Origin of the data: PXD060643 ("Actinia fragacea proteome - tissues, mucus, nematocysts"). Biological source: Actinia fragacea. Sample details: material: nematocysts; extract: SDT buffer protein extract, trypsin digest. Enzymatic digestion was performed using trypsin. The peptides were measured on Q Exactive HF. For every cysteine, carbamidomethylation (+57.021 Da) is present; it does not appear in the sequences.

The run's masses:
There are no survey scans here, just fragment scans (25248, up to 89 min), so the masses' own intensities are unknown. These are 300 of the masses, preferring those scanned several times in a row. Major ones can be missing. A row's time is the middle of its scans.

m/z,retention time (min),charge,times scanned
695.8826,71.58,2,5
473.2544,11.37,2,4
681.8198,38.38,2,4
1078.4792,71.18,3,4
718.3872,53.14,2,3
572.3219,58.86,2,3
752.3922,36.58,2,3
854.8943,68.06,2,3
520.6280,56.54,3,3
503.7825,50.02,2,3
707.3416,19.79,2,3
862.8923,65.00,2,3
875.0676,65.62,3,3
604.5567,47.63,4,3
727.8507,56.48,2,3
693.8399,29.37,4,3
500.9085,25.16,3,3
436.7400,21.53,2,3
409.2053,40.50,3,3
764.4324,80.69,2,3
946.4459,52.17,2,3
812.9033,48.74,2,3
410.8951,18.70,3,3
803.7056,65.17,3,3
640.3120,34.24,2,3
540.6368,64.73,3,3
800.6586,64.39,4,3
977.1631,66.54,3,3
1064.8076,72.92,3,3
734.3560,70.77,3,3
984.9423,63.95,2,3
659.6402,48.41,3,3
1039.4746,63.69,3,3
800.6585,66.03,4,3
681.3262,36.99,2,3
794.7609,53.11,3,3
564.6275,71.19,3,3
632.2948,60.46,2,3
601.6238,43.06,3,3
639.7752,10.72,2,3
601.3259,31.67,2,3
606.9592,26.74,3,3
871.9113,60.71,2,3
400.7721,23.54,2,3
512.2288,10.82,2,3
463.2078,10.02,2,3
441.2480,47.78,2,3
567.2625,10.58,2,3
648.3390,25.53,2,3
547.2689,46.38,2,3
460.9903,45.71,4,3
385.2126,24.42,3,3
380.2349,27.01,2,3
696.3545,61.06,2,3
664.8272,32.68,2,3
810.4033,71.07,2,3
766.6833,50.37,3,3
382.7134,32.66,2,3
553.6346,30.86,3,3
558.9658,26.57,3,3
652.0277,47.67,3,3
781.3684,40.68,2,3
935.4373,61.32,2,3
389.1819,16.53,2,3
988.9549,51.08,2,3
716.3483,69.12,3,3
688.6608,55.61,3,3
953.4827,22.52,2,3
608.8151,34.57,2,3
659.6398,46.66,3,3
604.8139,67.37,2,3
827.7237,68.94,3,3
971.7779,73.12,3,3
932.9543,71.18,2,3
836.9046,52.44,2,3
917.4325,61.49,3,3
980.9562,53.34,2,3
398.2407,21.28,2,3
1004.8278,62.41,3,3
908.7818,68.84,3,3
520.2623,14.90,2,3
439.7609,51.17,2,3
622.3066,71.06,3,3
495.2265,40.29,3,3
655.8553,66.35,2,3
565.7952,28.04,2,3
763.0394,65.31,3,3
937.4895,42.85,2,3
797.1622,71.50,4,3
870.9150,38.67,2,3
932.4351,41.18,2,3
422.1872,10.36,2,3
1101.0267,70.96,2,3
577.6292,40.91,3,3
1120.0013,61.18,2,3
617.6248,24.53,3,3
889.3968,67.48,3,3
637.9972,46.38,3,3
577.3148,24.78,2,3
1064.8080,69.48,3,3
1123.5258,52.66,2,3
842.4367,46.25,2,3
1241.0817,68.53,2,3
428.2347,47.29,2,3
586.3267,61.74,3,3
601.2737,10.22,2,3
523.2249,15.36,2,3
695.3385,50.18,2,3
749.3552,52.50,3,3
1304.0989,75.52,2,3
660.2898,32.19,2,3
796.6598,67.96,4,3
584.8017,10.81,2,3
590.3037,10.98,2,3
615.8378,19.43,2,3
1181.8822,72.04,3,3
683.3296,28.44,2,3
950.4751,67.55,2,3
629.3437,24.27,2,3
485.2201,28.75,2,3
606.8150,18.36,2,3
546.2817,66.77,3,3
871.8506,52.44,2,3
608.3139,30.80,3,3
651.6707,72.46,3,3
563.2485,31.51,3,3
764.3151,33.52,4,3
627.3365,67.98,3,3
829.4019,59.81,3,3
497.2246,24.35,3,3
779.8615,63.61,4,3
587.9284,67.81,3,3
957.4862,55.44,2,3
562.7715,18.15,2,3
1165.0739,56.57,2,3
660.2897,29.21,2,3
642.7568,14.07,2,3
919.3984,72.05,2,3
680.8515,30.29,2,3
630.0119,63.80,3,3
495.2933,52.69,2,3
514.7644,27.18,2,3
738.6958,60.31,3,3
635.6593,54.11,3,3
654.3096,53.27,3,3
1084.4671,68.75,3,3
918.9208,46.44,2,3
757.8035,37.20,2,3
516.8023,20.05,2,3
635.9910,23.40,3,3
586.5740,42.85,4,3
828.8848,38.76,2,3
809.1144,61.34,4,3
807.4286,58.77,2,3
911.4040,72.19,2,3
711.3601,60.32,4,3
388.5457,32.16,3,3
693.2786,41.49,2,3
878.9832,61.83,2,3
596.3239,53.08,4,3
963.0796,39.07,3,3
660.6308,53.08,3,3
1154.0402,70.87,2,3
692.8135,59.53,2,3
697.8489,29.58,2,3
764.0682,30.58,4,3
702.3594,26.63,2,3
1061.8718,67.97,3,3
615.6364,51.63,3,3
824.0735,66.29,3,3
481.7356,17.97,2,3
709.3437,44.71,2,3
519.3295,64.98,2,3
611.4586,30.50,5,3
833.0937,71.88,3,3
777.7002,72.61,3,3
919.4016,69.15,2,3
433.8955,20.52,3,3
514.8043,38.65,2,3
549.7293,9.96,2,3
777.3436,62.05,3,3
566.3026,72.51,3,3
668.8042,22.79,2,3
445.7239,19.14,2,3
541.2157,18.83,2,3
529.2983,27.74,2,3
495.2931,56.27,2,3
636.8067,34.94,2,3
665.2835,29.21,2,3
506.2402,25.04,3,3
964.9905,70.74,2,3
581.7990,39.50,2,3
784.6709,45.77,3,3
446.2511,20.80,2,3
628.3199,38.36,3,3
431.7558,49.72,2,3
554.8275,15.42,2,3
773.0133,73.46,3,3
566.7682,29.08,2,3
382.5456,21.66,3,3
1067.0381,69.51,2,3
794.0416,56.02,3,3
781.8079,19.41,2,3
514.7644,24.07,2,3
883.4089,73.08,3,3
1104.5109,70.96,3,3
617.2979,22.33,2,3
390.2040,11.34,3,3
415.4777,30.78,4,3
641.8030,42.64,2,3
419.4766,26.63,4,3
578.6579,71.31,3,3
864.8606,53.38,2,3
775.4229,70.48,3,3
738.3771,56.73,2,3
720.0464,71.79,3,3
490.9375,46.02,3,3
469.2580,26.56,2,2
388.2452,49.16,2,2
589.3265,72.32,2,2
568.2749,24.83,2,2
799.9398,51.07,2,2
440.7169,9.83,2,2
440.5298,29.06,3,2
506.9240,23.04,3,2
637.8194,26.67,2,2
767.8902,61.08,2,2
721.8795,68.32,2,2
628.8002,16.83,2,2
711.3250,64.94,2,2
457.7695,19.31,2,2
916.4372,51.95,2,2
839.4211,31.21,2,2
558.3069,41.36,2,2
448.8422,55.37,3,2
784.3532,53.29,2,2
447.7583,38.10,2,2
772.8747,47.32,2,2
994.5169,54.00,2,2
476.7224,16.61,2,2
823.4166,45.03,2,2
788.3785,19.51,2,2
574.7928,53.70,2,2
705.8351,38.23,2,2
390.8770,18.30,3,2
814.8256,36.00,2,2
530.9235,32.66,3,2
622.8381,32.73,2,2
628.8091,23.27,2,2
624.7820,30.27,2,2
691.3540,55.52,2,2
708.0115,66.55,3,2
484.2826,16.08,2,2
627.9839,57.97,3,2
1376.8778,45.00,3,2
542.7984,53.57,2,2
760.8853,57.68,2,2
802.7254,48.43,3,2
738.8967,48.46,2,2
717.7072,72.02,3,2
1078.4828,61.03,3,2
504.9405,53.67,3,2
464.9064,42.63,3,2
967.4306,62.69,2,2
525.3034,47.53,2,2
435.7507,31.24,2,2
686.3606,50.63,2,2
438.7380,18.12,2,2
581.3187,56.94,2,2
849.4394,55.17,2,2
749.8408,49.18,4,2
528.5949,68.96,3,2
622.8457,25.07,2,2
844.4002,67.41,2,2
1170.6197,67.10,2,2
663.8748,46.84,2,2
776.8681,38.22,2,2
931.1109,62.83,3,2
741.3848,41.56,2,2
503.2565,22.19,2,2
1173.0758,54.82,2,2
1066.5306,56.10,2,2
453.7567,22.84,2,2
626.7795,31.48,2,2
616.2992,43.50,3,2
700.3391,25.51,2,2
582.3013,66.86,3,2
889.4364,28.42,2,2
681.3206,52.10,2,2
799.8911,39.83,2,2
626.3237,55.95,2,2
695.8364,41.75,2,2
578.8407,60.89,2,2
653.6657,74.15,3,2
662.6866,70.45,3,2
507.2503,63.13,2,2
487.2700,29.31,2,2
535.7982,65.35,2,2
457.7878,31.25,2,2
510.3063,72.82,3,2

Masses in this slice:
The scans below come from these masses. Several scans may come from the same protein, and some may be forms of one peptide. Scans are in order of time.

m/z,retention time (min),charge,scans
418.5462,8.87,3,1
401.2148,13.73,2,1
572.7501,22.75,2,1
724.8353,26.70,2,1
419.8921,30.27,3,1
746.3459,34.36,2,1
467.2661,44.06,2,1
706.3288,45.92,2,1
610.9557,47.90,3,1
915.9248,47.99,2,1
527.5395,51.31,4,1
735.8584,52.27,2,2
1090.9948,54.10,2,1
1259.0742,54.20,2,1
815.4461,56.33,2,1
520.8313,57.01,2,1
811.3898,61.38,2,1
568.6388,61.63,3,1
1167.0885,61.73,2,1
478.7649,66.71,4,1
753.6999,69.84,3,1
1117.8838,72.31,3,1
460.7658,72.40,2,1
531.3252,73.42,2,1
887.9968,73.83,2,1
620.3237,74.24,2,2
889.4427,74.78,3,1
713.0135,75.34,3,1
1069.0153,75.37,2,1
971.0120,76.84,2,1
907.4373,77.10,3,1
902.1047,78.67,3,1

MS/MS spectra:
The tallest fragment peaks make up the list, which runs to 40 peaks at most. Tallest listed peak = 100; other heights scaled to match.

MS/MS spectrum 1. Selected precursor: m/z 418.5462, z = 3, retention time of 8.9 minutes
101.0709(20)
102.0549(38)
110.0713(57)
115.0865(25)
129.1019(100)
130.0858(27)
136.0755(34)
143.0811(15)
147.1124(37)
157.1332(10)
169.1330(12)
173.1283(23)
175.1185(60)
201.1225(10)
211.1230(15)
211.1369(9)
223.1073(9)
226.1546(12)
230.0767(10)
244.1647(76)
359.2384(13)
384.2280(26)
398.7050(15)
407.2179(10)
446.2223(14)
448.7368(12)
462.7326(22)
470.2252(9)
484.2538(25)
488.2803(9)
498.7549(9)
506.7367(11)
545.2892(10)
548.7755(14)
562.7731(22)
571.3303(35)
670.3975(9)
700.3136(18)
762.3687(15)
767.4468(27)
Best candidate: AADNDPVGPNKR (almost certain, 99%)
From: Protocadherin-like protein (LOC116305706, A0A6P8J133, Actinia tenebrosa)
Peaks accounted for:
115.0865: a2
143.0811: b2
175.1185: y1
384.2280: y7 2+
571.3303: y5
670.3975: y6
767.4468: y7

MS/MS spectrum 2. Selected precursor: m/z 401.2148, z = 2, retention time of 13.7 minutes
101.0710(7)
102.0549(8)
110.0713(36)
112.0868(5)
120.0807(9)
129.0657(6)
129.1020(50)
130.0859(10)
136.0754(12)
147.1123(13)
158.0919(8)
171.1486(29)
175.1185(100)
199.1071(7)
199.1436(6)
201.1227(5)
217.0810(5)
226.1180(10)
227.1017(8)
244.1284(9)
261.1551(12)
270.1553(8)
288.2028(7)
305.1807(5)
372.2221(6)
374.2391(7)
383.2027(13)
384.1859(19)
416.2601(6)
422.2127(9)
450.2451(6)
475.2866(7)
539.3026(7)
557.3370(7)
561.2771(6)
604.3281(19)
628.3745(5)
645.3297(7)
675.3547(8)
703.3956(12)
Best candidate: no confident match

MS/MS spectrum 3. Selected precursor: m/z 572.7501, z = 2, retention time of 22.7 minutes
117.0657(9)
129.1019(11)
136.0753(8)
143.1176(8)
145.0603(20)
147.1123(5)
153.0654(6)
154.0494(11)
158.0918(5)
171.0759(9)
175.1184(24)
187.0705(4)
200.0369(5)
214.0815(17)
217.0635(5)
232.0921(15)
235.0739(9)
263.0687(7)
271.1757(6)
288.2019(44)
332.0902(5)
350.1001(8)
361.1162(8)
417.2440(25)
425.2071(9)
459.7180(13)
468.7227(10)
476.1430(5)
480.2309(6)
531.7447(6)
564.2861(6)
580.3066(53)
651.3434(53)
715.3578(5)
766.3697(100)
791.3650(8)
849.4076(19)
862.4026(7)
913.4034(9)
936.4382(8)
Best candidate: no peptide assigned

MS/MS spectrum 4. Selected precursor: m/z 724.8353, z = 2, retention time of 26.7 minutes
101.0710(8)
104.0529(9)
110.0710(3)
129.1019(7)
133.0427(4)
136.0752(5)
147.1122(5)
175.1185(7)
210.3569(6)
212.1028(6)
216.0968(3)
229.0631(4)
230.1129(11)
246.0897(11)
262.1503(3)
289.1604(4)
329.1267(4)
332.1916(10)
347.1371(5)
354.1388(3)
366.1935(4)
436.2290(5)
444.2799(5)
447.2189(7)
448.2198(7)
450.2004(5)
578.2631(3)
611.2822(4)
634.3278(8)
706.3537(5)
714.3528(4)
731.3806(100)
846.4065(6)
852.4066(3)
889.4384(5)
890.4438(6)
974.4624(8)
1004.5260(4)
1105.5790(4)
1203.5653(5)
Best candidate: MNTQQDPPTFNR (almost certain, 99%)
From: V-type proton ATPase subunit a (LOC116308517, A0A6P8JEJ3, Actinia tenebrosa)
Peaks accounted for:
101.0710: imm(Q)
104.0529: imm(M)
175.1185: y1
212.1028: int. TQ-H2O
216.0968: int. NT
229.0631: b2-NH3
230.1129: int. TQ
246.0897: b2
289.1604: y2
329.1267: b3-H2O
347.1371: b3
366.1935: y6 2+
436.2290: y3
634.3278: y5
714.3528: y6-NH3
731.3806: y6
846.4065: y7
974.4624: y8
1203.5653: y10

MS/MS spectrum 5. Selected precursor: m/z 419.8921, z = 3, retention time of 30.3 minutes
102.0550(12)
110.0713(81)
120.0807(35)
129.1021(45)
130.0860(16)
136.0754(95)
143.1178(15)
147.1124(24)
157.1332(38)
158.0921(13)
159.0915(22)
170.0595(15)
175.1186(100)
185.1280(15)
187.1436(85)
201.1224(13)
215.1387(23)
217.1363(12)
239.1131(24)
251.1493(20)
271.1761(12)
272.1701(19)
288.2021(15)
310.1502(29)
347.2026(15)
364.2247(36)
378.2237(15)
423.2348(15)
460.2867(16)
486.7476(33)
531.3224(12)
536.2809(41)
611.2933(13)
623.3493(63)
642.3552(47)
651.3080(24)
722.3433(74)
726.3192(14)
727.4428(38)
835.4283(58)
Best candidate: IATHLADYTPR (almost certain, 99%)
From: DnaJ homolog subfamily C member 13-like (LOC116306212, A0A6P8IY77, Actinia tenebrosa)
Peaks accounted for:
110.0713: imm(H)
136.0754: imm(Y)
157.1332: a2
158.0921: y1-NH3
175.1186: y1
185.1280: b2
239.1131: int. TH
251.1493: int. HL
272.1701: y2
310.1502: int. ATH
423.2348: b4
486.7476: y8 2+
536.2809: y4
651.3080: y5
722.3433: y6
835.4283: y7

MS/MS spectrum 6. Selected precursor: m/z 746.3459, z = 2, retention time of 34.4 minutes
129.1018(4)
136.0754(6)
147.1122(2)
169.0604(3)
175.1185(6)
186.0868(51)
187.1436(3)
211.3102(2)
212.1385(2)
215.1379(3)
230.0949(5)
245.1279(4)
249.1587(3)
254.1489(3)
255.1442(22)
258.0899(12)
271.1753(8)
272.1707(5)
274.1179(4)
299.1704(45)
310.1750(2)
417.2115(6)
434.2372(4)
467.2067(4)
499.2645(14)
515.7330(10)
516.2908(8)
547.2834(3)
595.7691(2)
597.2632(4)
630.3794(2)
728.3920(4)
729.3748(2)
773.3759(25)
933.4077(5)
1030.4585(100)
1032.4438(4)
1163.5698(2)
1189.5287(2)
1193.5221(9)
Best candidate: ANLYPCPETAAER (almost certain, 99%)
From: V-type proton ATPase subunit a (LOC116308517, A0A6P8JEJ3, Actinia tenebrosa)
Peaks accounted for:
136.0754: imm(Y)
169.0604: b2-NH3
175.1185: y1
186.0868: b2
230.0949: int. PC-CO
258.0899: int. PC
271.1753: a3
299.1704: b3
467.2067: y8 2+
515.7330: y9 2+
547.2834: y5
597.2632: y10 2+
773.3759: y7
933.4077: y8
1030.4585: y9
1193.5221: y10

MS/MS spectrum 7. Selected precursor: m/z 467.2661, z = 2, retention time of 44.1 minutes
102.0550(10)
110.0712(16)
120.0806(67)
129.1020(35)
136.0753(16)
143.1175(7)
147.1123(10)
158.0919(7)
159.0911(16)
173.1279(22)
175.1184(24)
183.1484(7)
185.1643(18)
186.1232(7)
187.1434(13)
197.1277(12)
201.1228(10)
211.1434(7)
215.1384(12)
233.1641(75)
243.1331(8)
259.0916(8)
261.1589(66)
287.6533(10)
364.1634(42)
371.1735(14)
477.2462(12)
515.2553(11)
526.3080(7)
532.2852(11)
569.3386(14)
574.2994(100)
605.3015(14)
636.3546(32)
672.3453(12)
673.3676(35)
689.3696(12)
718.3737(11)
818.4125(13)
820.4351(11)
Best candidate: IFVPLCGK (almost certain, 99%)
From: thiopurine S-methyltransferase (LOC116304075, A0A6P8IRS8, Actinia tenebrosa)
Peaks accounted for:
120.0806: imm(F)
129.1020: y1-H2O
147.1123: y1
183.1484: int. PL-CO
186.1232: y2-H2O
197.1277: int. VP
211.1434: int. PL
233.1641: a2
261.1589: b2
287.6533: y5 2+
364.1634: y3
371.1735: int. PLC
477.2462: y4
574.2994: y5
673.3676: y6
820.4351: y7

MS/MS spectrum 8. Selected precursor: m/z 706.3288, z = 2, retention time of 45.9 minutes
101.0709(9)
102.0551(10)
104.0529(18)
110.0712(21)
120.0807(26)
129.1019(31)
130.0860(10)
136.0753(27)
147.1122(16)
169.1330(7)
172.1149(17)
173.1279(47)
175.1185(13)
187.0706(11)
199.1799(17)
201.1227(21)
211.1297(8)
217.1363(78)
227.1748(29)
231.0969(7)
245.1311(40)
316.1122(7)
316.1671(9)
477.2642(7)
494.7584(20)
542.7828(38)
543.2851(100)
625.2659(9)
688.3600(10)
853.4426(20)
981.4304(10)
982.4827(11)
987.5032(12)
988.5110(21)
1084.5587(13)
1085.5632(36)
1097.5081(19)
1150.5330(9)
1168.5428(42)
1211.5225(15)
Best candidate: SITENELSMMEK (highly likely, 90%)
From: Kinesin-like protein KIF16B (LOC116308388, A0A6P8J3R7, Actinia tenebrosa)
Peaks accounted for:
102.0551: imm(E)
104.0529: imm(M)
129.1019: y1-H2O
130.0860: y1-NH3
147.1122: y1
173.1279: a2
201.1227: b2
625.2659: y5
981.4304: y8
1211.5225: y10

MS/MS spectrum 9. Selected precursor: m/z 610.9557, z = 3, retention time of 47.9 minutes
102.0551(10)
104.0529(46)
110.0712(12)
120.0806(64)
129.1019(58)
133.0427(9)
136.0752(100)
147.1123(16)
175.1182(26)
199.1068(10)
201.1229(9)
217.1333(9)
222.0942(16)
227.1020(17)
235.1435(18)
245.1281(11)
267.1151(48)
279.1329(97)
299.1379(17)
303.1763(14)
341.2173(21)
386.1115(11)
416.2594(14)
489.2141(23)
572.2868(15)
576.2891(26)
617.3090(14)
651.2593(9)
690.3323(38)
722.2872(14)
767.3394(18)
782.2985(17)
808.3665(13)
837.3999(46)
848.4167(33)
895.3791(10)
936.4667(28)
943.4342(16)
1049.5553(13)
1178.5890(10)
Best candidate: MYDDKEIVFNCIQR (almost certain, 99%)
From: Glutathione S-transferase 3, mitochondrial (LOC116302915, A0A6P8IMW3, Actinia tenebrosa)
Peaks accounted for:
102.0551: imm(E)
104.0529: imm(M)
120.0806: imm(F)
133.0427: imm(C(cam))
136.0752: imm(Y)
175.1182: y1
267.1151: a2
303.1763: y2
416.2594: y3
489.2141: b8-NH3 2+
576.2891: y4
690.3323: y5
782.2985: b6
837.3999: y6
895.3791: b7
936.4667: y7
1049.5553: y8
1178.5890: y9

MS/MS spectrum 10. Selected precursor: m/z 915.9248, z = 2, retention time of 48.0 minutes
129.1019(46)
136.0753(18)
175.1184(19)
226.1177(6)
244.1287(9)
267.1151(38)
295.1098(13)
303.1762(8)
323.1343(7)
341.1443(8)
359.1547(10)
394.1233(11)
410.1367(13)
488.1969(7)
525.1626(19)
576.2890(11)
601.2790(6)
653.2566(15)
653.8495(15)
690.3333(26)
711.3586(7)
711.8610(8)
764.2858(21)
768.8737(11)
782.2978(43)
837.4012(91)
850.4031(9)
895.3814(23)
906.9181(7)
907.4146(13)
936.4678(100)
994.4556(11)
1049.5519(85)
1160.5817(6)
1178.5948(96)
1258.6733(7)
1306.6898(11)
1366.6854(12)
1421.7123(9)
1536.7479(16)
The same neutral mass as scan 9, at another charge and at about the same time. The peaks in common include that scan's y1, y2, y4, y5, y6, y7, y8 and y9.
Best candidate: MYDDKEIVFNCIQR (highly likely, 90%)
From: Glutathione S-transferase 3, mitochondrial (LOC116302915, A0A6P8IMW3, Actinia tenebrosa)
Peaks accounted for:
136.0753: imm(Y)
175.1184: y1
244.1287: int. DK
267.1151: a2
295.1098: b2
303.1762: y2
359.1547: int. DDK
394.1233: int. YDD
410.1367: b3
488.1969: int. DDKE
525.1626: b4
576.2890: y4
653.2566: b5
653.8495: y10 2+
690.3333: y5
711.3586: y11 2+
711.8610: y11 2+ iso1
764.2858: b6-H2O
768.8737: y12 2+
782.2978: b6
837.4012: y6
850.4031: y13 2+
895.3814: b7
906.9181: p-H2O 2+
907.4146: p-NH3 2+
936.4678: y7
994.4556: b8
1049.5519: y8
1160.5817: y9-H2O
1178.5948: y9
1306.6898: y10
1421.7123: y11
1536.7479: y12

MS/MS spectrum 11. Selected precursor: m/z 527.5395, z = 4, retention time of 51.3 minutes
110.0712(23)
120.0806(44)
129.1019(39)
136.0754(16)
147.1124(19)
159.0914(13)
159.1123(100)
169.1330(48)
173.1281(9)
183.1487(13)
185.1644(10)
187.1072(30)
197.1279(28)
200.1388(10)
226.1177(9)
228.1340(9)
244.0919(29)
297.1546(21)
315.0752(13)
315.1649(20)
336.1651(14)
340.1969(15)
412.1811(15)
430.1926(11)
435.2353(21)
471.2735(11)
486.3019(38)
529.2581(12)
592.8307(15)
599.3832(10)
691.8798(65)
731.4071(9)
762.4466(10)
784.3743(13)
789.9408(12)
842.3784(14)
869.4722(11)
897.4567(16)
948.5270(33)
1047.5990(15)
Best candidate: SVADGVPVPTHVWYLPNKK (almost certain, 99%)
From: Opioid-binding protein/cell adhesion molecule homolog isoform X1 (LOC116304197, A0A6P8IU80, Actinia tenebrosa)
Peaks accounted for:
110.0712: imm(H)
129.1019: y1-H2O
136.0754: imm(Y)
147.1124: y1
159.0914: imm(W)
159.1123: a2
169.1330: int. VP-CO
187.1072: b2
197.1279: int. VP
244.0919: int. ADG
336.1651: int. PTH
340.1969: int. PNK
412.1811: b5-H2O
430.1926: b5
435.2353: int. VPTH
486.3019: y4
529.2581: b6
592.8307: y9 2+
599.3832: y5
691.8798: y11 2+
762.4466: y6
784.3743: int. PTHVWY
789.9408: y13 2+
948.5270: y7
1047.5990: y8

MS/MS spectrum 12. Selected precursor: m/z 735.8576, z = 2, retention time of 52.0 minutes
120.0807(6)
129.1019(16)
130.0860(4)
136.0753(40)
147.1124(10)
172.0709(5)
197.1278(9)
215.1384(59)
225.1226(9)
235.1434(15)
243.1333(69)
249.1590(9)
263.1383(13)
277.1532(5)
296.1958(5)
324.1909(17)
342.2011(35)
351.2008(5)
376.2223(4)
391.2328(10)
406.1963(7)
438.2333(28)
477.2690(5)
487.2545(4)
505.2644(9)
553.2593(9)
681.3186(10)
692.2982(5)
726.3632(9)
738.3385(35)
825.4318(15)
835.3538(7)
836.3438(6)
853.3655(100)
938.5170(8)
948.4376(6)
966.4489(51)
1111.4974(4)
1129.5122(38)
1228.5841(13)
Best candidate: SDNDTIVSDYLTK (highly likely, 90%)
From: unspecific monooxygenase (LOC116296132, A0A6P8I5B5, Actinia tenebrosa)
Peaks accounted for:
129.1019: y1-H2O
130.0860: y1-NH3
136.0753: imm(Y)
147.1124: y1
726.3632: y6
825.4318: y7
938.5170: y8

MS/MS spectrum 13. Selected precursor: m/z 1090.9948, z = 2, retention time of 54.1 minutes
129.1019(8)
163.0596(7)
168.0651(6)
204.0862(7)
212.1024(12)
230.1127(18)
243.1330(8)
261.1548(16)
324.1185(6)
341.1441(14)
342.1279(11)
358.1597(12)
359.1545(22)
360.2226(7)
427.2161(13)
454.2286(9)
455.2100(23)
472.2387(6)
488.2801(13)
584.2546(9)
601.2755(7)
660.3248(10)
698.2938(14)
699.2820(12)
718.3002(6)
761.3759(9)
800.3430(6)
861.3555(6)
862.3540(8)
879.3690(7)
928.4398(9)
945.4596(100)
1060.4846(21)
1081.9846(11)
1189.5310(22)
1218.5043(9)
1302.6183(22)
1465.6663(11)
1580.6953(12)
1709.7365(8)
Best candidate: QTEIEDYLEDPSTGDQVNK (almost certain, 99%)
From: V-type proton ATPase subunit a (LOC116308517, A0A6P8JEJ3, Actinia tenebrosa)
Peaks accounted for:
129.1019: y1-H2O
212.1024: b2-H2O
230.1127: b2
243.1330: int. EI
261.1548: y2
341.1441: b3-H2O
342.1279: b3-NH3
358.1597: int. IED
359.1545: b3
360.2226: y3
454.2286: b4-H2O
455.2100: b4-NH3
472.2387: b4
488.2801: y4
584.2546: b5-NH3
601.2755: b5
660.3248: y6
698.2938: b6-H2O
699.2820: b6-NH3
761.3759: y7
861.3555: b7-H2O
879.3690: b7
928.4398: y9-NH3
945.4596: y9
1060.4846: y10
1081.9846: p-H2O 2+
1189.5310: y11
1218.5043: b10-H2O
1302.6183: y12
1465.6663: y13
1580.6953: y14
1709.7365: y15

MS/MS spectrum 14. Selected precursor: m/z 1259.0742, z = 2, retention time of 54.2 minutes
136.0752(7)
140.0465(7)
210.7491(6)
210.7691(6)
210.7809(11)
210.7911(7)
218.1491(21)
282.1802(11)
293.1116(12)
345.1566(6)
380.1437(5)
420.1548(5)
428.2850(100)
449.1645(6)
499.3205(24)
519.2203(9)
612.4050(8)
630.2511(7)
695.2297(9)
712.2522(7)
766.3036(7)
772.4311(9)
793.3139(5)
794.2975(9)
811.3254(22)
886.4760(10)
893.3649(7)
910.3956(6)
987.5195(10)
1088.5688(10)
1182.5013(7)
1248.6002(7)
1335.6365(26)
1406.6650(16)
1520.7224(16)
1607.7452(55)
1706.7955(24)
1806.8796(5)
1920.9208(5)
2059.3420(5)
Best candidate: YESSMNVVSNASCTTNCLAPIAK (almost certain, 99%)
From: Glyceraldehyde-3-phosphate dehydrogenase (LOC116300146, A0A6P8I9T7, Actinia tenebrosa)
Peaks accounted for:
136.0752: imm(Y)
218.1491: y2
282.1802: int. LAP
293.1116: b2
345.1566: int. MNV
380.1437: b3
420.1548: int. SSMN
428.2850: y4
449.1645: b4-H2O
499.3205: y5
612.4050: y6
695.2297: b6-NH3
712.2522: b6
772.4311: y7
793.3139: b7-H2O
794.2975: b7-NH3
811.3254: b7
886.4760: y8
893.3649: b8-NH3
910.3956: b8
987.5195: y9
1088.5688: y10
1182.5013: b11
1248.6002: y11
1335.6365: y12
1406.6650: y13
1520.7224: y14
1607.7452: y15
1706.7955: y16

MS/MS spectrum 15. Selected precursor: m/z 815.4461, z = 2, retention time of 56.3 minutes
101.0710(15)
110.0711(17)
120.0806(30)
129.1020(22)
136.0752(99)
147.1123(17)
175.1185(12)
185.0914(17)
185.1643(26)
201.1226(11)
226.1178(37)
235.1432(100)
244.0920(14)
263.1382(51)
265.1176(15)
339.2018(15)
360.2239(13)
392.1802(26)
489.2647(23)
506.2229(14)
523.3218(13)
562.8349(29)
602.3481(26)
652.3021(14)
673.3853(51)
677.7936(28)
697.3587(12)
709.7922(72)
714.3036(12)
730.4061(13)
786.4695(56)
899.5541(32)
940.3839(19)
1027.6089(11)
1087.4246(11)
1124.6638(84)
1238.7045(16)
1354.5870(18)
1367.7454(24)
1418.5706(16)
Best candidate: YVENPQLLAIENVK (almost certain, 99%)
From: DnaJ homolog subfamily C member 13-like (LOC116306212, A0A6P8IY77, Actinia tenebrosa)
Peaks accounted for:
101.0710: imm(Q)
129.1020: y1-H2O
136.0752: imm(Y)
147.1123: y1
226.1178: int. PQ
235.1432: a2
244.0920: int. EN
263.1382: b2
339.2018: int. PQL
360.2239: y3
392.1802: b3
489.2647: y4
506.2229: b4
523.3218: int. PQLLA
562.8349: y10 2+
602.3481: y5
673.3853: y6
714.3036: b6-NH3
786.4695: y7
899.5541: y8
1027.6089: y9
1124.6638: y10
1238.7045: y11
1367.7454: y12

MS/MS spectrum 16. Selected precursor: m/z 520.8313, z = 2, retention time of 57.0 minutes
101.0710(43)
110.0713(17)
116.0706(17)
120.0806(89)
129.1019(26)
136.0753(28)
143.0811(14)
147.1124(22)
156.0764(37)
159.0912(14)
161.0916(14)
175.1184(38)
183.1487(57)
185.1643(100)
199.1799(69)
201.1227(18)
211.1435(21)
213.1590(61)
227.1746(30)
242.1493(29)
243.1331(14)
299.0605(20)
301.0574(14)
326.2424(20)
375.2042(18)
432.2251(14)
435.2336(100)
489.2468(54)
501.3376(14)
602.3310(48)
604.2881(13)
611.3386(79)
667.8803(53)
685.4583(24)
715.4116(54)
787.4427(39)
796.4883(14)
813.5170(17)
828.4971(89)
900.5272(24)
Best candidate: VIILIGGPMK (almost certain, 99%)
From: Mannose-1-phosphate guanyltransferase alpha-B-like (LOC116288117, A0A6P8H5H4, Actinia tenebrosa)
Peaks accounted for:
129.1019: y1-H2O
147.1124: y1
185.1643: a2
213.1590: b2
326.2424: b3
375.2042: y3
432.2251: y4
489.2468: y5
602.3310: y6
715.4116: y7
828.4971: y8

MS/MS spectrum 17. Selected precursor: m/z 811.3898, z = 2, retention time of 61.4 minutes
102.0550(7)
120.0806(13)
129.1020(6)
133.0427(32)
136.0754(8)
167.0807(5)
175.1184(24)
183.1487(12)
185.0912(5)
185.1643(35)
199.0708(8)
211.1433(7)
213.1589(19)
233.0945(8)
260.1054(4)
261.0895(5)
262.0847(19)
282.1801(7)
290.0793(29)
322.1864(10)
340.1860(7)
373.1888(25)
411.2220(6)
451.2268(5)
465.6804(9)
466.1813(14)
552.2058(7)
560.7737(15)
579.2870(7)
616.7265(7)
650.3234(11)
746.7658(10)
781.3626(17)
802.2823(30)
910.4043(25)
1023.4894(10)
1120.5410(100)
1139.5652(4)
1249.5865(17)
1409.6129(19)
Best candidate: LVCEPIEMAQEFR (almost certain, 99%)
From: NADH dehydrogenase [ubiquinone] iron-sulfur protein 3, mitochondrial (LOC116300973, A0A6P8IGI9, Actinia tenebrosa)
Peaks accounted for:
102.0550: imm(E)
120.0806: imm(F)
133.0427: imm(C(cam))
175.1184: y1
183.1487: int. PI-CO
185.1643: a2
211.1433: int. PI
213.1589: b2
233.0945: int. EM-CO
260.1054: int. VC
261.0895: int. EM
262.0847: int. CE-CO
290.0793: int. CE
322.1864: y2
340.1860: int. EPI
373.1888: b3
451.2268: y3
560.7737: y9 2+
579.2870: y4
650.3234: y5
781.3626: y6
910.4043: y7
1023.4894: y8
1120.5410: y9
1249.5865: y10
1409.6129: y11

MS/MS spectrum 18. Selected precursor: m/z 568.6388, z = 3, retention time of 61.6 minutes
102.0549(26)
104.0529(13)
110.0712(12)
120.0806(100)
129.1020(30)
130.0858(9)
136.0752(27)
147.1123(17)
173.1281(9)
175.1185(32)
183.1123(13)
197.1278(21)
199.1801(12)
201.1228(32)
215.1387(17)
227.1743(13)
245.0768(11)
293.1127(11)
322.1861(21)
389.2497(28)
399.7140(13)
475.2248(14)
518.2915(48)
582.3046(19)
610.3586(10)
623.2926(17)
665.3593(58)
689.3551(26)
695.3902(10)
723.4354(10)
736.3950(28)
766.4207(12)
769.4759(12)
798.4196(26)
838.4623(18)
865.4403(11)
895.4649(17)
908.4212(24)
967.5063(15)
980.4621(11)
Best candidate: KPPSISLDEAFETLR via the M+1 peak (almost certain, 99%)
From: DnaJ homolog subfamily C member 13-like (LOC116306212, A0A6P8IY77, Actinia tenebrosa)
Peaks accounted for:
102.0549: imm(E)
120.0806: imm(F)
173.1281: int. SI-CO
175.1185: y1
183.1123: int. SI-H2O
197.1278: int. TL-H2O
201.1228: int. SI
215.1387: int. TL
245.0768: int. DE
389.2497: y3
518.2915: y4
610.3586: b6
665.3593: y5
723.4354: b7
736.3950: y6
838.4623: b8
865.4403: y7
967.5063: b9
980.4621: y8

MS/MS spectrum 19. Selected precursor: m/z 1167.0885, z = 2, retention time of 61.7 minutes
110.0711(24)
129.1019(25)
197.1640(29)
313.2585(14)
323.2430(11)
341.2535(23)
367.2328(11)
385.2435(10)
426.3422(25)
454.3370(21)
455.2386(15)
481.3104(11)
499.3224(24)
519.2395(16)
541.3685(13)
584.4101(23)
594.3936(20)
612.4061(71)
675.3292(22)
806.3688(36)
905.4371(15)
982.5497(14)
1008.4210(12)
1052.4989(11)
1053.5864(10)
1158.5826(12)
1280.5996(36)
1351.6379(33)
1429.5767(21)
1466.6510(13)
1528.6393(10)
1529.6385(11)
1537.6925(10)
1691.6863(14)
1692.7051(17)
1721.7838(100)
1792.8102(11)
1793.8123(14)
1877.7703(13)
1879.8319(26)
Best candidate: KVIISAPSADAPMFVMGVNEEK (highly likely, 90%)
From: Glyceraldehyde-3-phosphate dehydrogenase (LOC116300146, A0A6P8I9T7, Actinia tenebrosa)
Peaks accounted for:
129.1019: y1-H2O
313.2585: a3
323.2430: b3-H2O
341.2535: b3
385.2435: int. IISA
426.3422: a4
454.3370: b4
519.2395: y4
541.3685: b5
584.4101: a6
594.3936: b6-H2O
612.4061: b6
675.3292: y6
806.3688: y7
905.4371: y8
982.5497: b10
1052.4989: y9
1053.5864: b11
1158.5826: p-NH3 2+
1280.5996: y11
1351.6379: y12
1466.6510: y13
1537.6925: y14
1721.7838: y16
1792.8102: y17
1793.8123: y17 iso1
1879.8319: y18

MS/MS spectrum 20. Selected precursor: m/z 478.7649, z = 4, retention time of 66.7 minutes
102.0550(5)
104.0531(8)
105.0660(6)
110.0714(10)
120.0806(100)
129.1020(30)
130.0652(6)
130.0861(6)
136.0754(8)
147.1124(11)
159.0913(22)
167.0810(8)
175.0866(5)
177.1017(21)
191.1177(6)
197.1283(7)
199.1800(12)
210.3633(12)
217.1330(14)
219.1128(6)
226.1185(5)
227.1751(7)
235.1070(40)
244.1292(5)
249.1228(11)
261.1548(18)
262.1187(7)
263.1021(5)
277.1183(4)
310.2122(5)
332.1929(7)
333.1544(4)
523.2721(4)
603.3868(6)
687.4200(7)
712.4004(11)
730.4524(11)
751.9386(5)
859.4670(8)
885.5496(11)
Best candidate: DFFENFVKPGKPVLFK (highly likely, 90%)
From: Bifunctional peptidase and arginyl-hydroxylase JMJD5-like (LOC116303650, A0A6P8IQA0, Actinia tenebrosa)
Peaks accounted for:
102.0550: imm(E)
120.0806: imm(F)
129.1020: y1-H2O
130.0861: y1-NH3
147.1124: y1
235.1070: a2
263.1021: b2
310.2122: int. PVL
603.3868: y5
687.4200: y12 2+
751.9386: y13 2+
885.5496: y8

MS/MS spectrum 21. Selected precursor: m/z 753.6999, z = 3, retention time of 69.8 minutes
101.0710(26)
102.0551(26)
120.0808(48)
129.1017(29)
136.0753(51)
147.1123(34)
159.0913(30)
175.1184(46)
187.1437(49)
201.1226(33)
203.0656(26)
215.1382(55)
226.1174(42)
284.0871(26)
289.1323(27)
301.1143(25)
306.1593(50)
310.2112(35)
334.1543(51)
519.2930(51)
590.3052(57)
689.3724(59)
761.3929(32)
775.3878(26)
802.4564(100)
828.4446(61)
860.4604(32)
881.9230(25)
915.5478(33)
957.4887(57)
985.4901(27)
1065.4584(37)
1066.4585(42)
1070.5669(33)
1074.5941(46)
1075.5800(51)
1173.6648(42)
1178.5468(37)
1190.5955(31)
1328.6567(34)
Best candidate: EGDQSTVTLEELEGQFHALR (highly likely, 90%)
From: DnaJ homolog subfamily C member 13-like (LOC116306212, A0A6P8IY77, Actinia tenebrosa)
Peaks accounted for:
101.0710: imm(Q)
102.0551: a1
120.0808: imm(F)
175.1184: y1
284.0871: b3-H2O
301.1143: int. GDQ
828.4446: y7
957.4887: y8
1070.5669: y9
1328.6567: y11
Further peaks fit a co-eluting peptide: WFVTLVNQPQFK/2 at m/z 753.91, with y1 147.1123, b2 334.1543, y4 519.2930, y6 761.3929, b7 860.4604, y9 1074.5941, y10 1173.6648

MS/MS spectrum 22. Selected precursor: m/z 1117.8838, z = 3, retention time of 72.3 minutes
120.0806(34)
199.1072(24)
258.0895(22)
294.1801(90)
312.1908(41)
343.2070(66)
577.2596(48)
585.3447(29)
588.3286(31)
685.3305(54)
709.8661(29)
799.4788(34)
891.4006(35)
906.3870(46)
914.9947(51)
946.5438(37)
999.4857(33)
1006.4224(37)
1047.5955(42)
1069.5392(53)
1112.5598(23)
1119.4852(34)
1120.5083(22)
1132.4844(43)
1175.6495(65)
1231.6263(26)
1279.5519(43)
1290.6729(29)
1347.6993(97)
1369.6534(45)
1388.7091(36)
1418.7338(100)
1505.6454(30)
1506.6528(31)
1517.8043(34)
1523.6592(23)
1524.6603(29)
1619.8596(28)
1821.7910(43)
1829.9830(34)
Best candidate: no reliable match

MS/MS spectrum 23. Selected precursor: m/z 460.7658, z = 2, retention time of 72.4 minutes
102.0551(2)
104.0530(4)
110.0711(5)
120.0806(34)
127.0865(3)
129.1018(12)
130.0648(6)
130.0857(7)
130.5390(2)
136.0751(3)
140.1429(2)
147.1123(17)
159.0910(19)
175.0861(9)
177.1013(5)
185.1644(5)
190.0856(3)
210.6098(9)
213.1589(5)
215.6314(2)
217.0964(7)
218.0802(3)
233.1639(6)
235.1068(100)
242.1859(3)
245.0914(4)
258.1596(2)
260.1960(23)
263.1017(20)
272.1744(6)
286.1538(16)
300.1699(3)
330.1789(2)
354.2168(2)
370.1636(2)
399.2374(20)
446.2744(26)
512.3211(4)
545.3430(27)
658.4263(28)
Best candidate: DFIVWLK (almost certain, 99%)
From: E3 ubiquitin-protein ligase rnf213-alpha-like (LOC116286743, A0A6P8H0F0, Actinia tenebrosa)
Peaks accounted for:
120.0806: imm(F)
129.1018: y1-H2O
130.0857: y1-NH3
147.1123: y1
159.0910: imm(W)
185.1644: int. IV-CO
213.1589: int. IV
235.1068: a2
242.1859: y2-H2O
245.0914: b2-H2O
258.1596: int. VW-CO
260.1960: y2
263.1017: b2
272.1744: int. WL-CO
286.1538: int. VW
300.1699: int. WL
399.2374: int. IVW
446.2744: y3
512.3211: int. IVWL
545.3430: y4
658.4263: y5

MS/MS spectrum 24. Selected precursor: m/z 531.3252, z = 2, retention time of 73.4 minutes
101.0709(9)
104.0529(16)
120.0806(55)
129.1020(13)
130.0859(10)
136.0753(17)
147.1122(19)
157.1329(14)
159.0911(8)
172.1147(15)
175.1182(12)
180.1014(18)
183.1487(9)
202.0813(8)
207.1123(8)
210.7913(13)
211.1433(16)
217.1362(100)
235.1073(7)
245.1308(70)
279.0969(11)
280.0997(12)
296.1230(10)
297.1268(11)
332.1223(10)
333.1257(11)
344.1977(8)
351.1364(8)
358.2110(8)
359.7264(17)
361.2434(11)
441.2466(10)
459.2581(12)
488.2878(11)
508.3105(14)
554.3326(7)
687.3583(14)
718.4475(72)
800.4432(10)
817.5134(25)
Best candidate: MLVPIFTLK (almost certain, 99%)
From: Bardet-Biedl syndrome 2 protein homolog (LOC116303576, A0A6P8IPM4, Actinia tenebrosa)
Peaks accounted for:
104.0529: imm(M)
120.0806: imm(F)
129.1020: y1-H2O
130.0859: y1-NH3
147.1122: y1
183.1487: int. PI-CO
211.1433: int. PI
217.1362: a2
245.1308: b2
344.1977: b3
358.2110: int. PIF
359.7264: y6 2+
361.2434: y3
441.2466: b4
459.2581: int. PIFT
508.3105: y4
554.3326: b5
718.4475: y6
817.5134: y7

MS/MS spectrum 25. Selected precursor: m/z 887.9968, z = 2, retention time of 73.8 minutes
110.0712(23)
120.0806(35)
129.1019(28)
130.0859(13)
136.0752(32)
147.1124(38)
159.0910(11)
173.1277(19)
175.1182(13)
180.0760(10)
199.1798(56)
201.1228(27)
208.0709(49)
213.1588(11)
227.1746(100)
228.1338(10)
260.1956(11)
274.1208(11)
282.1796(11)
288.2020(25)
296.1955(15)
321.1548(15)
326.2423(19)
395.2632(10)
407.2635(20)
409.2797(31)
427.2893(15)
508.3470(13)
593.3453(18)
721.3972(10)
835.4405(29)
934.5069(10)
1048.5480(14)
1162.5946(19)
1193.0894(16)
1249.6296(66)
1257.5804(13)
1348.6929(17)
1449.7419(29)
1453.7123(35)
Best candidate: LLVTVSNNVNQWFIK (almost certain, 99%)
From: V-type proton ATPase subunit a (LOC116308517, A0A6P8JEJ3, Actinia tenebrosa)
Peaks accounted for:
120.0806: imm(F)
129.1019: y1-H2O
130.0859: y1-NH3
147.1124: y1
159.0910: imm(W)
173.1277: int. VT-CO
199.1798: a2
201.1228: int. VT
213.1588: int. LV
227.1746: b2
260.1956: y2
326.2423: b3
407.2635: y3
409.2797: b4-H2O
427.2893: b4
508.3470: b5-H2O
593.3453: y4
721.3972: y5
835.4405: y6
934.5069: y7
1048.5480: y8
1162.5946: y9
1249.6296: y10
1348.6929: y11
1449.7419: y12

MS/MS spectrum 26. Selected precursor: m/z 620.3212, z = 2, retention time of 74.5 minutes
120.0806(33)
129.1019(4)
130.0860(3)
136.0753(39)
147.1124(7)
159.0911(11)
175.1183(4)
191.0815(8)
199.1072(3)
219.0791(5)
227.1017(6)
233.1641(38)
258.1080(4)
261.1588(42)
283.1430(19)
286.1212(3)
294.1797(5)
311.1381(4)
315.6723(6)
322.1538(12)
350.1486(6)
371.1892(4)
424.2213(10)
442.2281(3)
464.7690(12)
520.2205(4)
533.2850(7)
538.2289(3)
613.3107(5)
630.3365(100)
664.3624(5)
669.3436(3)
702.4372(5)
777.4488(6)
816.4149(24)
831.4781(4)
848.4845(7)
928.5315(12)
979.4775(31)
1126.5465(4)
Best candidate: LFYWPGMLGR (almost certain, 99%)
From: Uncharacterized protein LOC116307873 (LOC116307873, A0A6P8J279, Actinia tenebrosa)
Peaks accounted for:
120.0806: imm(F)
136.0753: imm(Y)
159.0911: imm(W)
175.1183: y1
233.1641: a2
261.1588: b2
283.1430: int. FY-CO
286.1212: int. PGM
311.1381: int. FY
315.6723: y6 2+
322.1538: int. YW-CO
350.1486: int. YW
424.2213: b3
533.2850: y5
613.3107: y6-NH3
630.3365: y6
816.4149: y7
979.4775: y8
1126.5465: y9

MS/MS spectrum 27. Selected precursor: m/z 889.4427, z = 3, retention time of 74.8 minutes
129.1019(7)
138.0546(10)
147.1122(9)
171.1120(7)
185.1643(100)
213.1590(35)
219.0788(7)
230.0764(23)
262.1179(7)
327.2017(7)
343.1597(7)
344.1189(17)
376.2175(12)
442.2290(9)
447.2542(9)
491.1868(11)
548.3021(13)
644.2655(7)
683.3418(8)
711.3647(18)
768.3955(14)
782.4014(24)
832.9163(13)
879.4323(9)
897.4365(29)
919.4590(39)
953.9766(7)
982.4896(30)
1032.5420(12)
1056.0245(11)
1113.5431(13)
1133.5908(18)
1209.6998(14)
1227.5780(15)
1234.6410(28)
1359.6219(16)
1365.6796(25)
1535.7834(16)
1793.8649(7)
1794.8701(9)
Best candidate: VINDNFGIEEGLMTTIHAYTATQK (almost certain, 99%)
From: Glyceraldehyde-3-phosphate dehydrogenase (LOC116300146, A0A6P8I9T7, Actinia tenebrosa)
Peaks accounted for:
129.1019: y1-H2O
147.1122: y1
171.1120: int. GI
185.1643: a2
213.1590: b2
230.0764: int. ND
262.1179: int. NF
327.2017: b3
343.1597: int. IND
344.1189: int. NDN
376.2175: y3
442.2290: b4
447.2542: y4
491.1868: int. NDNF
548.3021: y5
683.3418: y12 2+
711.3647: y6
768.3955: y14 2+
782.4014: y7
832.9163: y15 2+
897.4365: y16 2+
919.4590: y8
953.9766: y17 2+
982.4896: y18 2+
1032.5420: y9
1056.0245: y19 2+
1133.5908: y10
1227.5780: y22 2+
1234.6410: y11
1365.6796: y12
1535.7834: y14
1793.8649: y16
1794.8701: y16 iso1

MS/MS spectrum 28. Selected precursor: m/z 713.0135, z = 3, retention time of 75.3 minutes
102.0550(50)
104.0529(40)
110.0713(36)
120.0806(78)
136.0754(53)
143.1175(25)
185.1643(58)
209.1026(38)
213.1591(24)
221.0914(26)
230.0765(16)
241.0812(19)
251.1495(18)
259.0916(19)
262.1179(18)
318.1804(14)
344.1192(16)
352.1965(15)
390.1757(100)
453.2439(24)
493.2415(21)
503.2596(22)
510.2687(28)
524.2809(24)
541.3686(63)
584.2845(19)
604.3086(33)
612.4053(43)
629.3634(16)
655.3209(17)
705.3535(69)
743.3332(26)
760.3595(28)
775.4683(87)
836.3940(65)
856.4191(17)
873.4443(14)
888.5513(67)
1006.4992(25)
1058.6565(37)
Compared with scan 27, the neutral mass is about 529.29 Da lighter. The peaks in common include scan 27's b2. Moved by the same mass: that scan's y8 to 390.1757 (y3 here), y9 to 503.2596 (y4 here), y10 to 604.3086 (y5 here), y11 to 705.3535 (y6 here), y12 to 836.3940 (y7 here).
Best candidate: VINDNFGIEEGLMTTIHAY (almost certain, 99%)
From: Glyceraldehyde-3-phosphate dehydrogenase (LOC116300146, A0A6P8I9T7, Actinia tenebrosa)
Peaks accounted for:
102.0550: imm(E)
104.0529: imm(M)
110.0713: imm(H)
120.0806: imm(F)
136.0754: imm(Y)
185.1643: a2
209.1026: int. HA
213.1591: b2
230.0765: int. ND
241.0812: int. EE-H2O
251.1495: int. IH
259.0916: int. EE
262.1179: int. NF
318.1804: int. FGI
344.1192: int. NDN
352.1965: int. TIH
390.1757: y3
453.2439: int. TTIH
503.2596: y4
604.3086: y5
705.3535: y6
743.3332: b7-NH3
760.3595: b7
836.3940: y7
856.4191: b8-NH3
873.4443: b8
1006.4992: y9

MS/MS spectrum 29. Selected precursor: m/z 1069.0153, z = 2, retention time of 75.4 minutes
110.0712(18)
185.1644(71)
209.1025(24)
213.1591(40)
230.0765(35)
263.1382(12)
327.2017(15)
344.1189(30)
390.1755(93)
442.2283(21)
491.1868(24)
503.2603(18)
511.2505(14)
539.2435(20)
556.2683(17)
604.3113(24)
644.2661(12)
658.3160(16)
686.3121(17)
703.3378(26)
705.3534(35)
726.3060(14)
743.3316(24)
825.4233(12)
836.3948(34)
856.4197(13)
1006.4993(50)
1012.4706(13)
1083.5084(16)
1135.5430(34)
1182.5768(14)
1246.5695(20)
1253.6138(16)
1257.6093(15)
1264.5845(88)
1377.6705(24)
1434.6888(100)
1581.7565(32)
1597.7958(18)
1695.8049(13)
The same neutral mass as scan 28, in a different charge state and at about the same time. The peaks in common include scan 28's b2, y3, y4, y5, y6, y7 and y9.
Best candidate: VINDNFGIEEGLMTTIHAY (almost certain, 99%)
From: Glyceraldehyde-3-phosphate dehydrogenase (LOC116300146, A0A6P8I9T7, Actinia tenebrosa)
Peaks accounted for:
110.0712: imm(H)
185.1644: a2
209.1025: int. HA
213.1591: b2
230.0765: int. ND
327.2017: b3
344.1189: int. NDN
390.1755: y3
442.2283: b4
491.1868: int. NDNF
503.2603: y4
539.2435: b5-NH3
556.2683: b5
604.3113: y5
686.3121: b6-NH3
703.3378: b6
705.3534: y6
743.3316: b7-NH3
836.3948: y7
856.4197: b8-NH3
1006.4993: y9
1135.5430: y10
1246.5695: y11-H2O
1264.5845: y11
1377.6705: y12
1434.6888: y13
1581.7565: y14
1695.8049: y15

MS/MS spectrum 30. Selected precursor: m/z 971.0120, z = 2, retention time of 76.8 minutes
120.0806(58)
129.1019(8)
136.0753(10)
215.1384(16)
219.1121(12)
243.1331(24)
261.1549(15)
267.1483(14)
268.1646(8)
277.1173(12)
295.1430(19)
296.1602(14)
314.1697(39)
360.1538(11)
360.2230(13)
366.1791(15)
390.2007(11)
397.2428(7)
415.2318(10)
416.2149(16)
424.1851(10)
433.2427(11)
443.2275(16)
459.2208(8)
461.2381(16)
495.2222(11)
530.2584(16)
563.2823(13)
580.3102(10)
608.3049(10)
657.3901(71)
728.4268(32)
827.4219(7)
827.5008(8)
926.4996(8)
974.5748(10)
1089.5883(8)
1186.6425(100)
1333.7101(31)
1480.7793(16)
Best candidate: ELAFFFPDFVAPTVVNK (almost certain, 99%)
From: guanylate kinase (LOC116288068, A0A6P8H575, Actinia tenebrosa)
Peaks accounted for:
120.0806: imm(F)
129.1019: y1-H2O
215.1384: a2
219.1121: int. AF
243.1331: b2
261.1549: y2
267.1483: int. FF-CO
268.1646: int. VAP
295.1430: int. FF
296.1602: b3-H2O
314.1697: b3
360.1538: int. FPD
360.2230: y3
366.1791: int. AFF
397.2428: int. PTVV
415.2318: int. FVAP
433.2427: a4
443.2275: b4-H2O
459.2208: int. PDFV
461.2381: b4
530.2584: int. PDFVA
580.3102: a5
608.3049: b5
657.3901: y6
728.4268: y7
827.5008: y8
1089.5883: y10
1186.6425: y11
1333.7101: y12
1480.7793: y13

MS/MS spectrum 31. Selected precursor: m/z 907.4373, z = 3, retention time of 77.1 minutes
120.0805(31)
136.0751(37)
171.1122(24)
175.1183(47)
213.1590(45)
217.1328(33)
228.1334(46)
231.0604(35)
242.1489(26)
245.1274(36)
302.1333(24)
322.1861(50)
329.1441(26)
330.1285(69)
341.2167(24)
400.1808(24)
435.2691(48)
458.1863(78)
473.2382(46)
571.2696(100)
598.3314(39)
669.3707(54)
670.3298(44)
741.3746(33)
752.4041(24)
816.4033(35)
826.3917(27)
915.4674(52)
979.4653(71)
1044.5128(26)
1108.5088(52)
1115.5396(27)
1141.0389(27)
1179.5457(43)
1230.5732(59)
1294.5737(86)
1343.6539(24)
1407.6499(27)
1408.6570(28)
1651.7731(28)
Best candidate: DDVQLVAVNDPFLDAEYM[+15.9949]AYLFR (almost certain, 99%)
From: Glyceraldehyde-3-phosphate dehydrogenase (LOC116300146, A0A6P8I9T7, Actinia tenebrosa)
Peaks accounted for:
120.0805: imm(F)
136.0751: imm(Y)
171.1122: int. VA
175.1183: y1
213.1590: int. LV
217.1328: int. PF-CO
228.1334: int. VQ
231.0604: b2
242.1489: int. QL
245.1274: int. PF
302.1333: a3
322.1861: y2
329.1441: int. VND
330.1285: b3
341.2167: int. VQL
400.1808: int. AVND
435.2691: y3
458.1863: b4
473.2382: int. DPFL
571.2696: b5
598.3314: y4
669.3707: y5
741.3746: b7
752.4041: y6-CH4SO
816.4033: y6
826.3917: y13 2+
915.4674: y7-CH4SO
979.4653: y7
1044.5128: y8-CH4SO
1108.5088: y8
1179.5457: y9
1230.5732: y10-CH4SO
1294.5737: y10
1343.6539: y11-CH4SO
1407.6499: y11
1408.6570: y11 iso1
1651.7731: y13

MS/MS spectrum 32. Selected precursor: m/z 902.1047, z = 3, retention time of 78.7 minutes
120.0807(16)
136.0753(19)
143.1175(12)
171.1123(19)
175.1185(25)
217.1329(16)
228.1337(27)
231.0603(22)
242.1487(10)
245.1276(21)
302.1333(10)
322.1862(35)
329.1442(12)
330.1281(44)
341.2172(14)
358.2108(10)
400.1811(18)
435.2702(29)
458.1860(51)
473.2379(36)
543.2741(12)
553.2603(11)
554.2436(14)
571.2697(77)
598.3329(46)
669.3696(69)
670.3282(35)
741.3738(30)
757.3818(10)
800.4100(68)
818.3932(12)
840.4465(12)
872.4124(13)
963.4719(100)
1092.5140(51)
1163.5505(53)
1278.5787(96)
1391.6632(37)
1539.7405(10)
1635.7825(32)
Relative to scan 31, the neutral mass is about 16.00 Da lighter. Recurring here: scan 31's b4, b5, b7, y1, y2, y3, y4 and y5. Moved by the same mass: scan 31's y6 to 800.4100, y7 to 963.4719, y8 to 1092.5140, y9 to 1163.5505, y10 to 1278.5787.
Best candidate: DDVQLVAVNDPFLDAEYMAYLFR (almost certain, 99%)
From: Glyceraldehyde-3-phosphate dehydrogenase (LOC116300146, A0A6P8I9T7, Actinia tenebrosa)
Peaks accounted for:
120.0807: imm(F)
136.0753: imm(Y)
143.1175: int. VA-CO
171.1123: int. VA
175.1185: y1
217.1329: int. PF-CO
228.1337: int. VQ
231.0603: b2
242.1487: int. QL
245.1276: int. PF
302.1333: a3
322.1862: y2
329.1442: int. VND
330.1281: b3
341.2172: int. VQL
358.2108: int. PFL
400.1811: int. AVND
435.2702: y3
458.1860: b4
473.2379: int. DPFL
543.2741: a5
553.2603: b5-H2O
554.2436: b5-NH3
571.2697: b5
598.3329: y4
669.3696: y5
741.3738: b7
800.4100: y6
818.3932: y13 2+
840.4465: b8
963.4719: y7
1092.5140: y8
1163.5505: y9
1278.5787: y10
1391.6632: y11
1635.7825: y13

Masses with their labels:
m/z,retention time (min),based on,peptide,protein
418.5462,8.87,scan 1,AADNDPVGPNKR,Protocadherin-like protein (A0A6P8J133)
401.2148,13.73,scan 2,no label,-
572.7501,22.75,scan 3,no label,-
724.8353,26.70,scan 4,MNTQQDPPTFNR,V-type proton ATPase subunit a (A0A6P8JEJ3)
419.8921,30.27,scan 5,IATHLADYTPR,DnaJ homolog subfamily C member 13-like (A0A6P8IY77)
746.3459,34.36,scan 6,ANLYPCPETAAER,V-type proton ATPase subunit a (A0A6P8JEJ3)
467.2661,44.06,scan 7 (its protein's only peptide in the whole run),IFVPLCGK,thiopurine S-methyltransferase (A0A6P8IRS8) (rests on one peptide)
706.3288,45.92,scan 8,SITENELSMMEK,Kinesin-like protein KIF16B (A0A6P8J3R7)
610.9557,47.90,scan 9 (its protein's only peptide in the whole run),MYDDKEIVFNCIQR,"Glutathione S-transferase 3, mitochondrial (A0A6P8IMW3) (rests on one peptide)"
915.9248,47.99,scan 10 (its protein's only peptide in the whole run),MYDDKEIVFNCIQR,"Glutathione S-transferase 3, mitochondrial (A0A6P8IMW3) (rests on one peptide)"
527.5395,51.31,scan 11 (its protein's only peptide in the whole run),SVADGVPVPTHVWYLPNKK,Opioid-binding protein/cell adhesion molecule homolog isoform X1 (A0A6P8IU80) (rests on one peptide)
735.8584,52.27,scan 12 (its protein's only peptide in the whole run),SDNDTIVSDYLTK,unspecific monooxygenase (A0A6P8I5B5) (rests on one peptide)
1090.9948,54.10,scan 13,QTEIEDYLEDPSTGDQVNK,V-type proton ATPase subunit a (A0A6P8JEJ3)
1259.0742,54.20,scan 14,YESSMNVVSNASCTTNCLAPIAK,Glyceraldehyde-3-phosphate dehydrogenase (A0A6P8I9T7)
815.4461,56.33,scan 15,YVENPQLLAIENVK,DnaJ homolog subfamily C member 13-like (A0A6P8IY77)
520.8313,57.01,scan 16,VIILIGGPMK,Mannose-1-phosphate guanyltransferase alpha-B-like (A0A6P8H5H4)
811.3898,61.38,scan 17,LVCEPIEMAQEFR,"NADH dehydrogenase [ubiquinone] iron-sulfur protein 3, mitochondrial (A0A6P8IGI9)"
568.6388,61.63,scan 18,KPPSISLDEAFETLR via the M+1 peak,DnaJ homolog subfamily C member 13-like (A0A6P8IY77)
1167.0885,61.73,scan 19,KVIISAPSADAPMFVMGVNEEK,Glyceraldehyde-3-phosphate dehydrogenase (A0A6P8I9T7)
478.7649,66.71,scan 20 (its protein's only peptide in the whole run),DFFENFVKPGKPVLFK,Bifunctional peptidase and arginyl-hydroxylase JMJD5-like (A0A6P8IQA0) (rests on one peptide)
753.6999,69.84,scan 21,EGDQSTVTLEELEGQFHALR,DnaJ homolog subfamily C member 13-like (A0A6P8IY77)
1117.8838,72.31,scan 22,no label,-
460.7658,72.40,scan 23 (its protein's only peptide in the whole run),DFIVWLK,E3 ubiquitin-protein ligase rnf213-alpha-like (A0A6P8H0F0) (rests on one peptide)
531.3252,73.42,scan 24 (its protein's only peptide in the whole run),MLVPIFTLK,Bardet-Biedl syndrome 2 protein homolog (A0A6P8IPM4) (rests on one peptide)
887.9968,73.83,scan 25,LLVTVSNNVNQWFIK,V-type proton ATPase subunit a (A0A6P8JEJ3)
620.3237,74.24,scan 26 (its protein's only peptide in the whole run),LFYWPGMLGR,Uncharacterized protein LOC116307873 (A0A6P8J279) (rests on one peptide)
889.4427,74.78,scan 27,VINDNFGIEEGLMTTIHAYTATQK,Glyceraldehyde-3-phosphate dehydrogenase (A0A6P8I9T7)
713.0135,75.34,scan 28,VINDNFGIEEGLMTTIHAY,Glyceraldehyde-3-phosphate dehydrogenase (A0A6P8I9T7)
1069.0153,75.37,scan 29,VINDNFGIEEGLMTTIHAY,Glyceraldehyde-3-phosphate dehydrogenase (A0A6P8I9T7)
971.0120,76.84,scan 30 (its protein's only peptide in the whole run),ELAFFFPDFVAPTVVNK,guanylate kinase (A0A6P8H575) (rests on one peptide)
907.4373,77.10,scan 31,DDVQLVAVNDPFLDAEYM[+15.9949]AYLFR,Glyceraldehyde-3-phosphate dehydrogenase (A0A6P8I9T7)
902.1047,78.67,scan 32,DDVQLVAVNDPFLDAEYMAYLFR,Glyceraldehyde-3-phosphate dehydrogenase (A0A6P8I9T7)

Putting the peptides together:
- Scans 4, 6, 13 and 25: 4 peptides of V-type proton ATPase subunit a (LOC116308517, A0A6P8JEJ3, Actinia tenebrosa). These scans cover residues 207-225, 250-262, 290-304 and 363-374 of its 841 residues.
- Scans 5, 15, 18 and 21: 4 peptides of DnaJ homolog subfamily C member 13-like (LOC116306212, A0A6P8IY77, Actinia tenebrosa). These scans cover residues 287-300, 414-433, 1195-1205 and 1273-1287 of its 1660 residues.
- Scans 14, 19, 27, 28, 29, 31 and 32: 5 peptides of Glyceraldehyde-3-phosphate dehydrogenase (LOC116300146, A0A6P8I9T7, Actinia tenebrosa). These scans cover residues 25-47 and 117-185 of its 335 residues.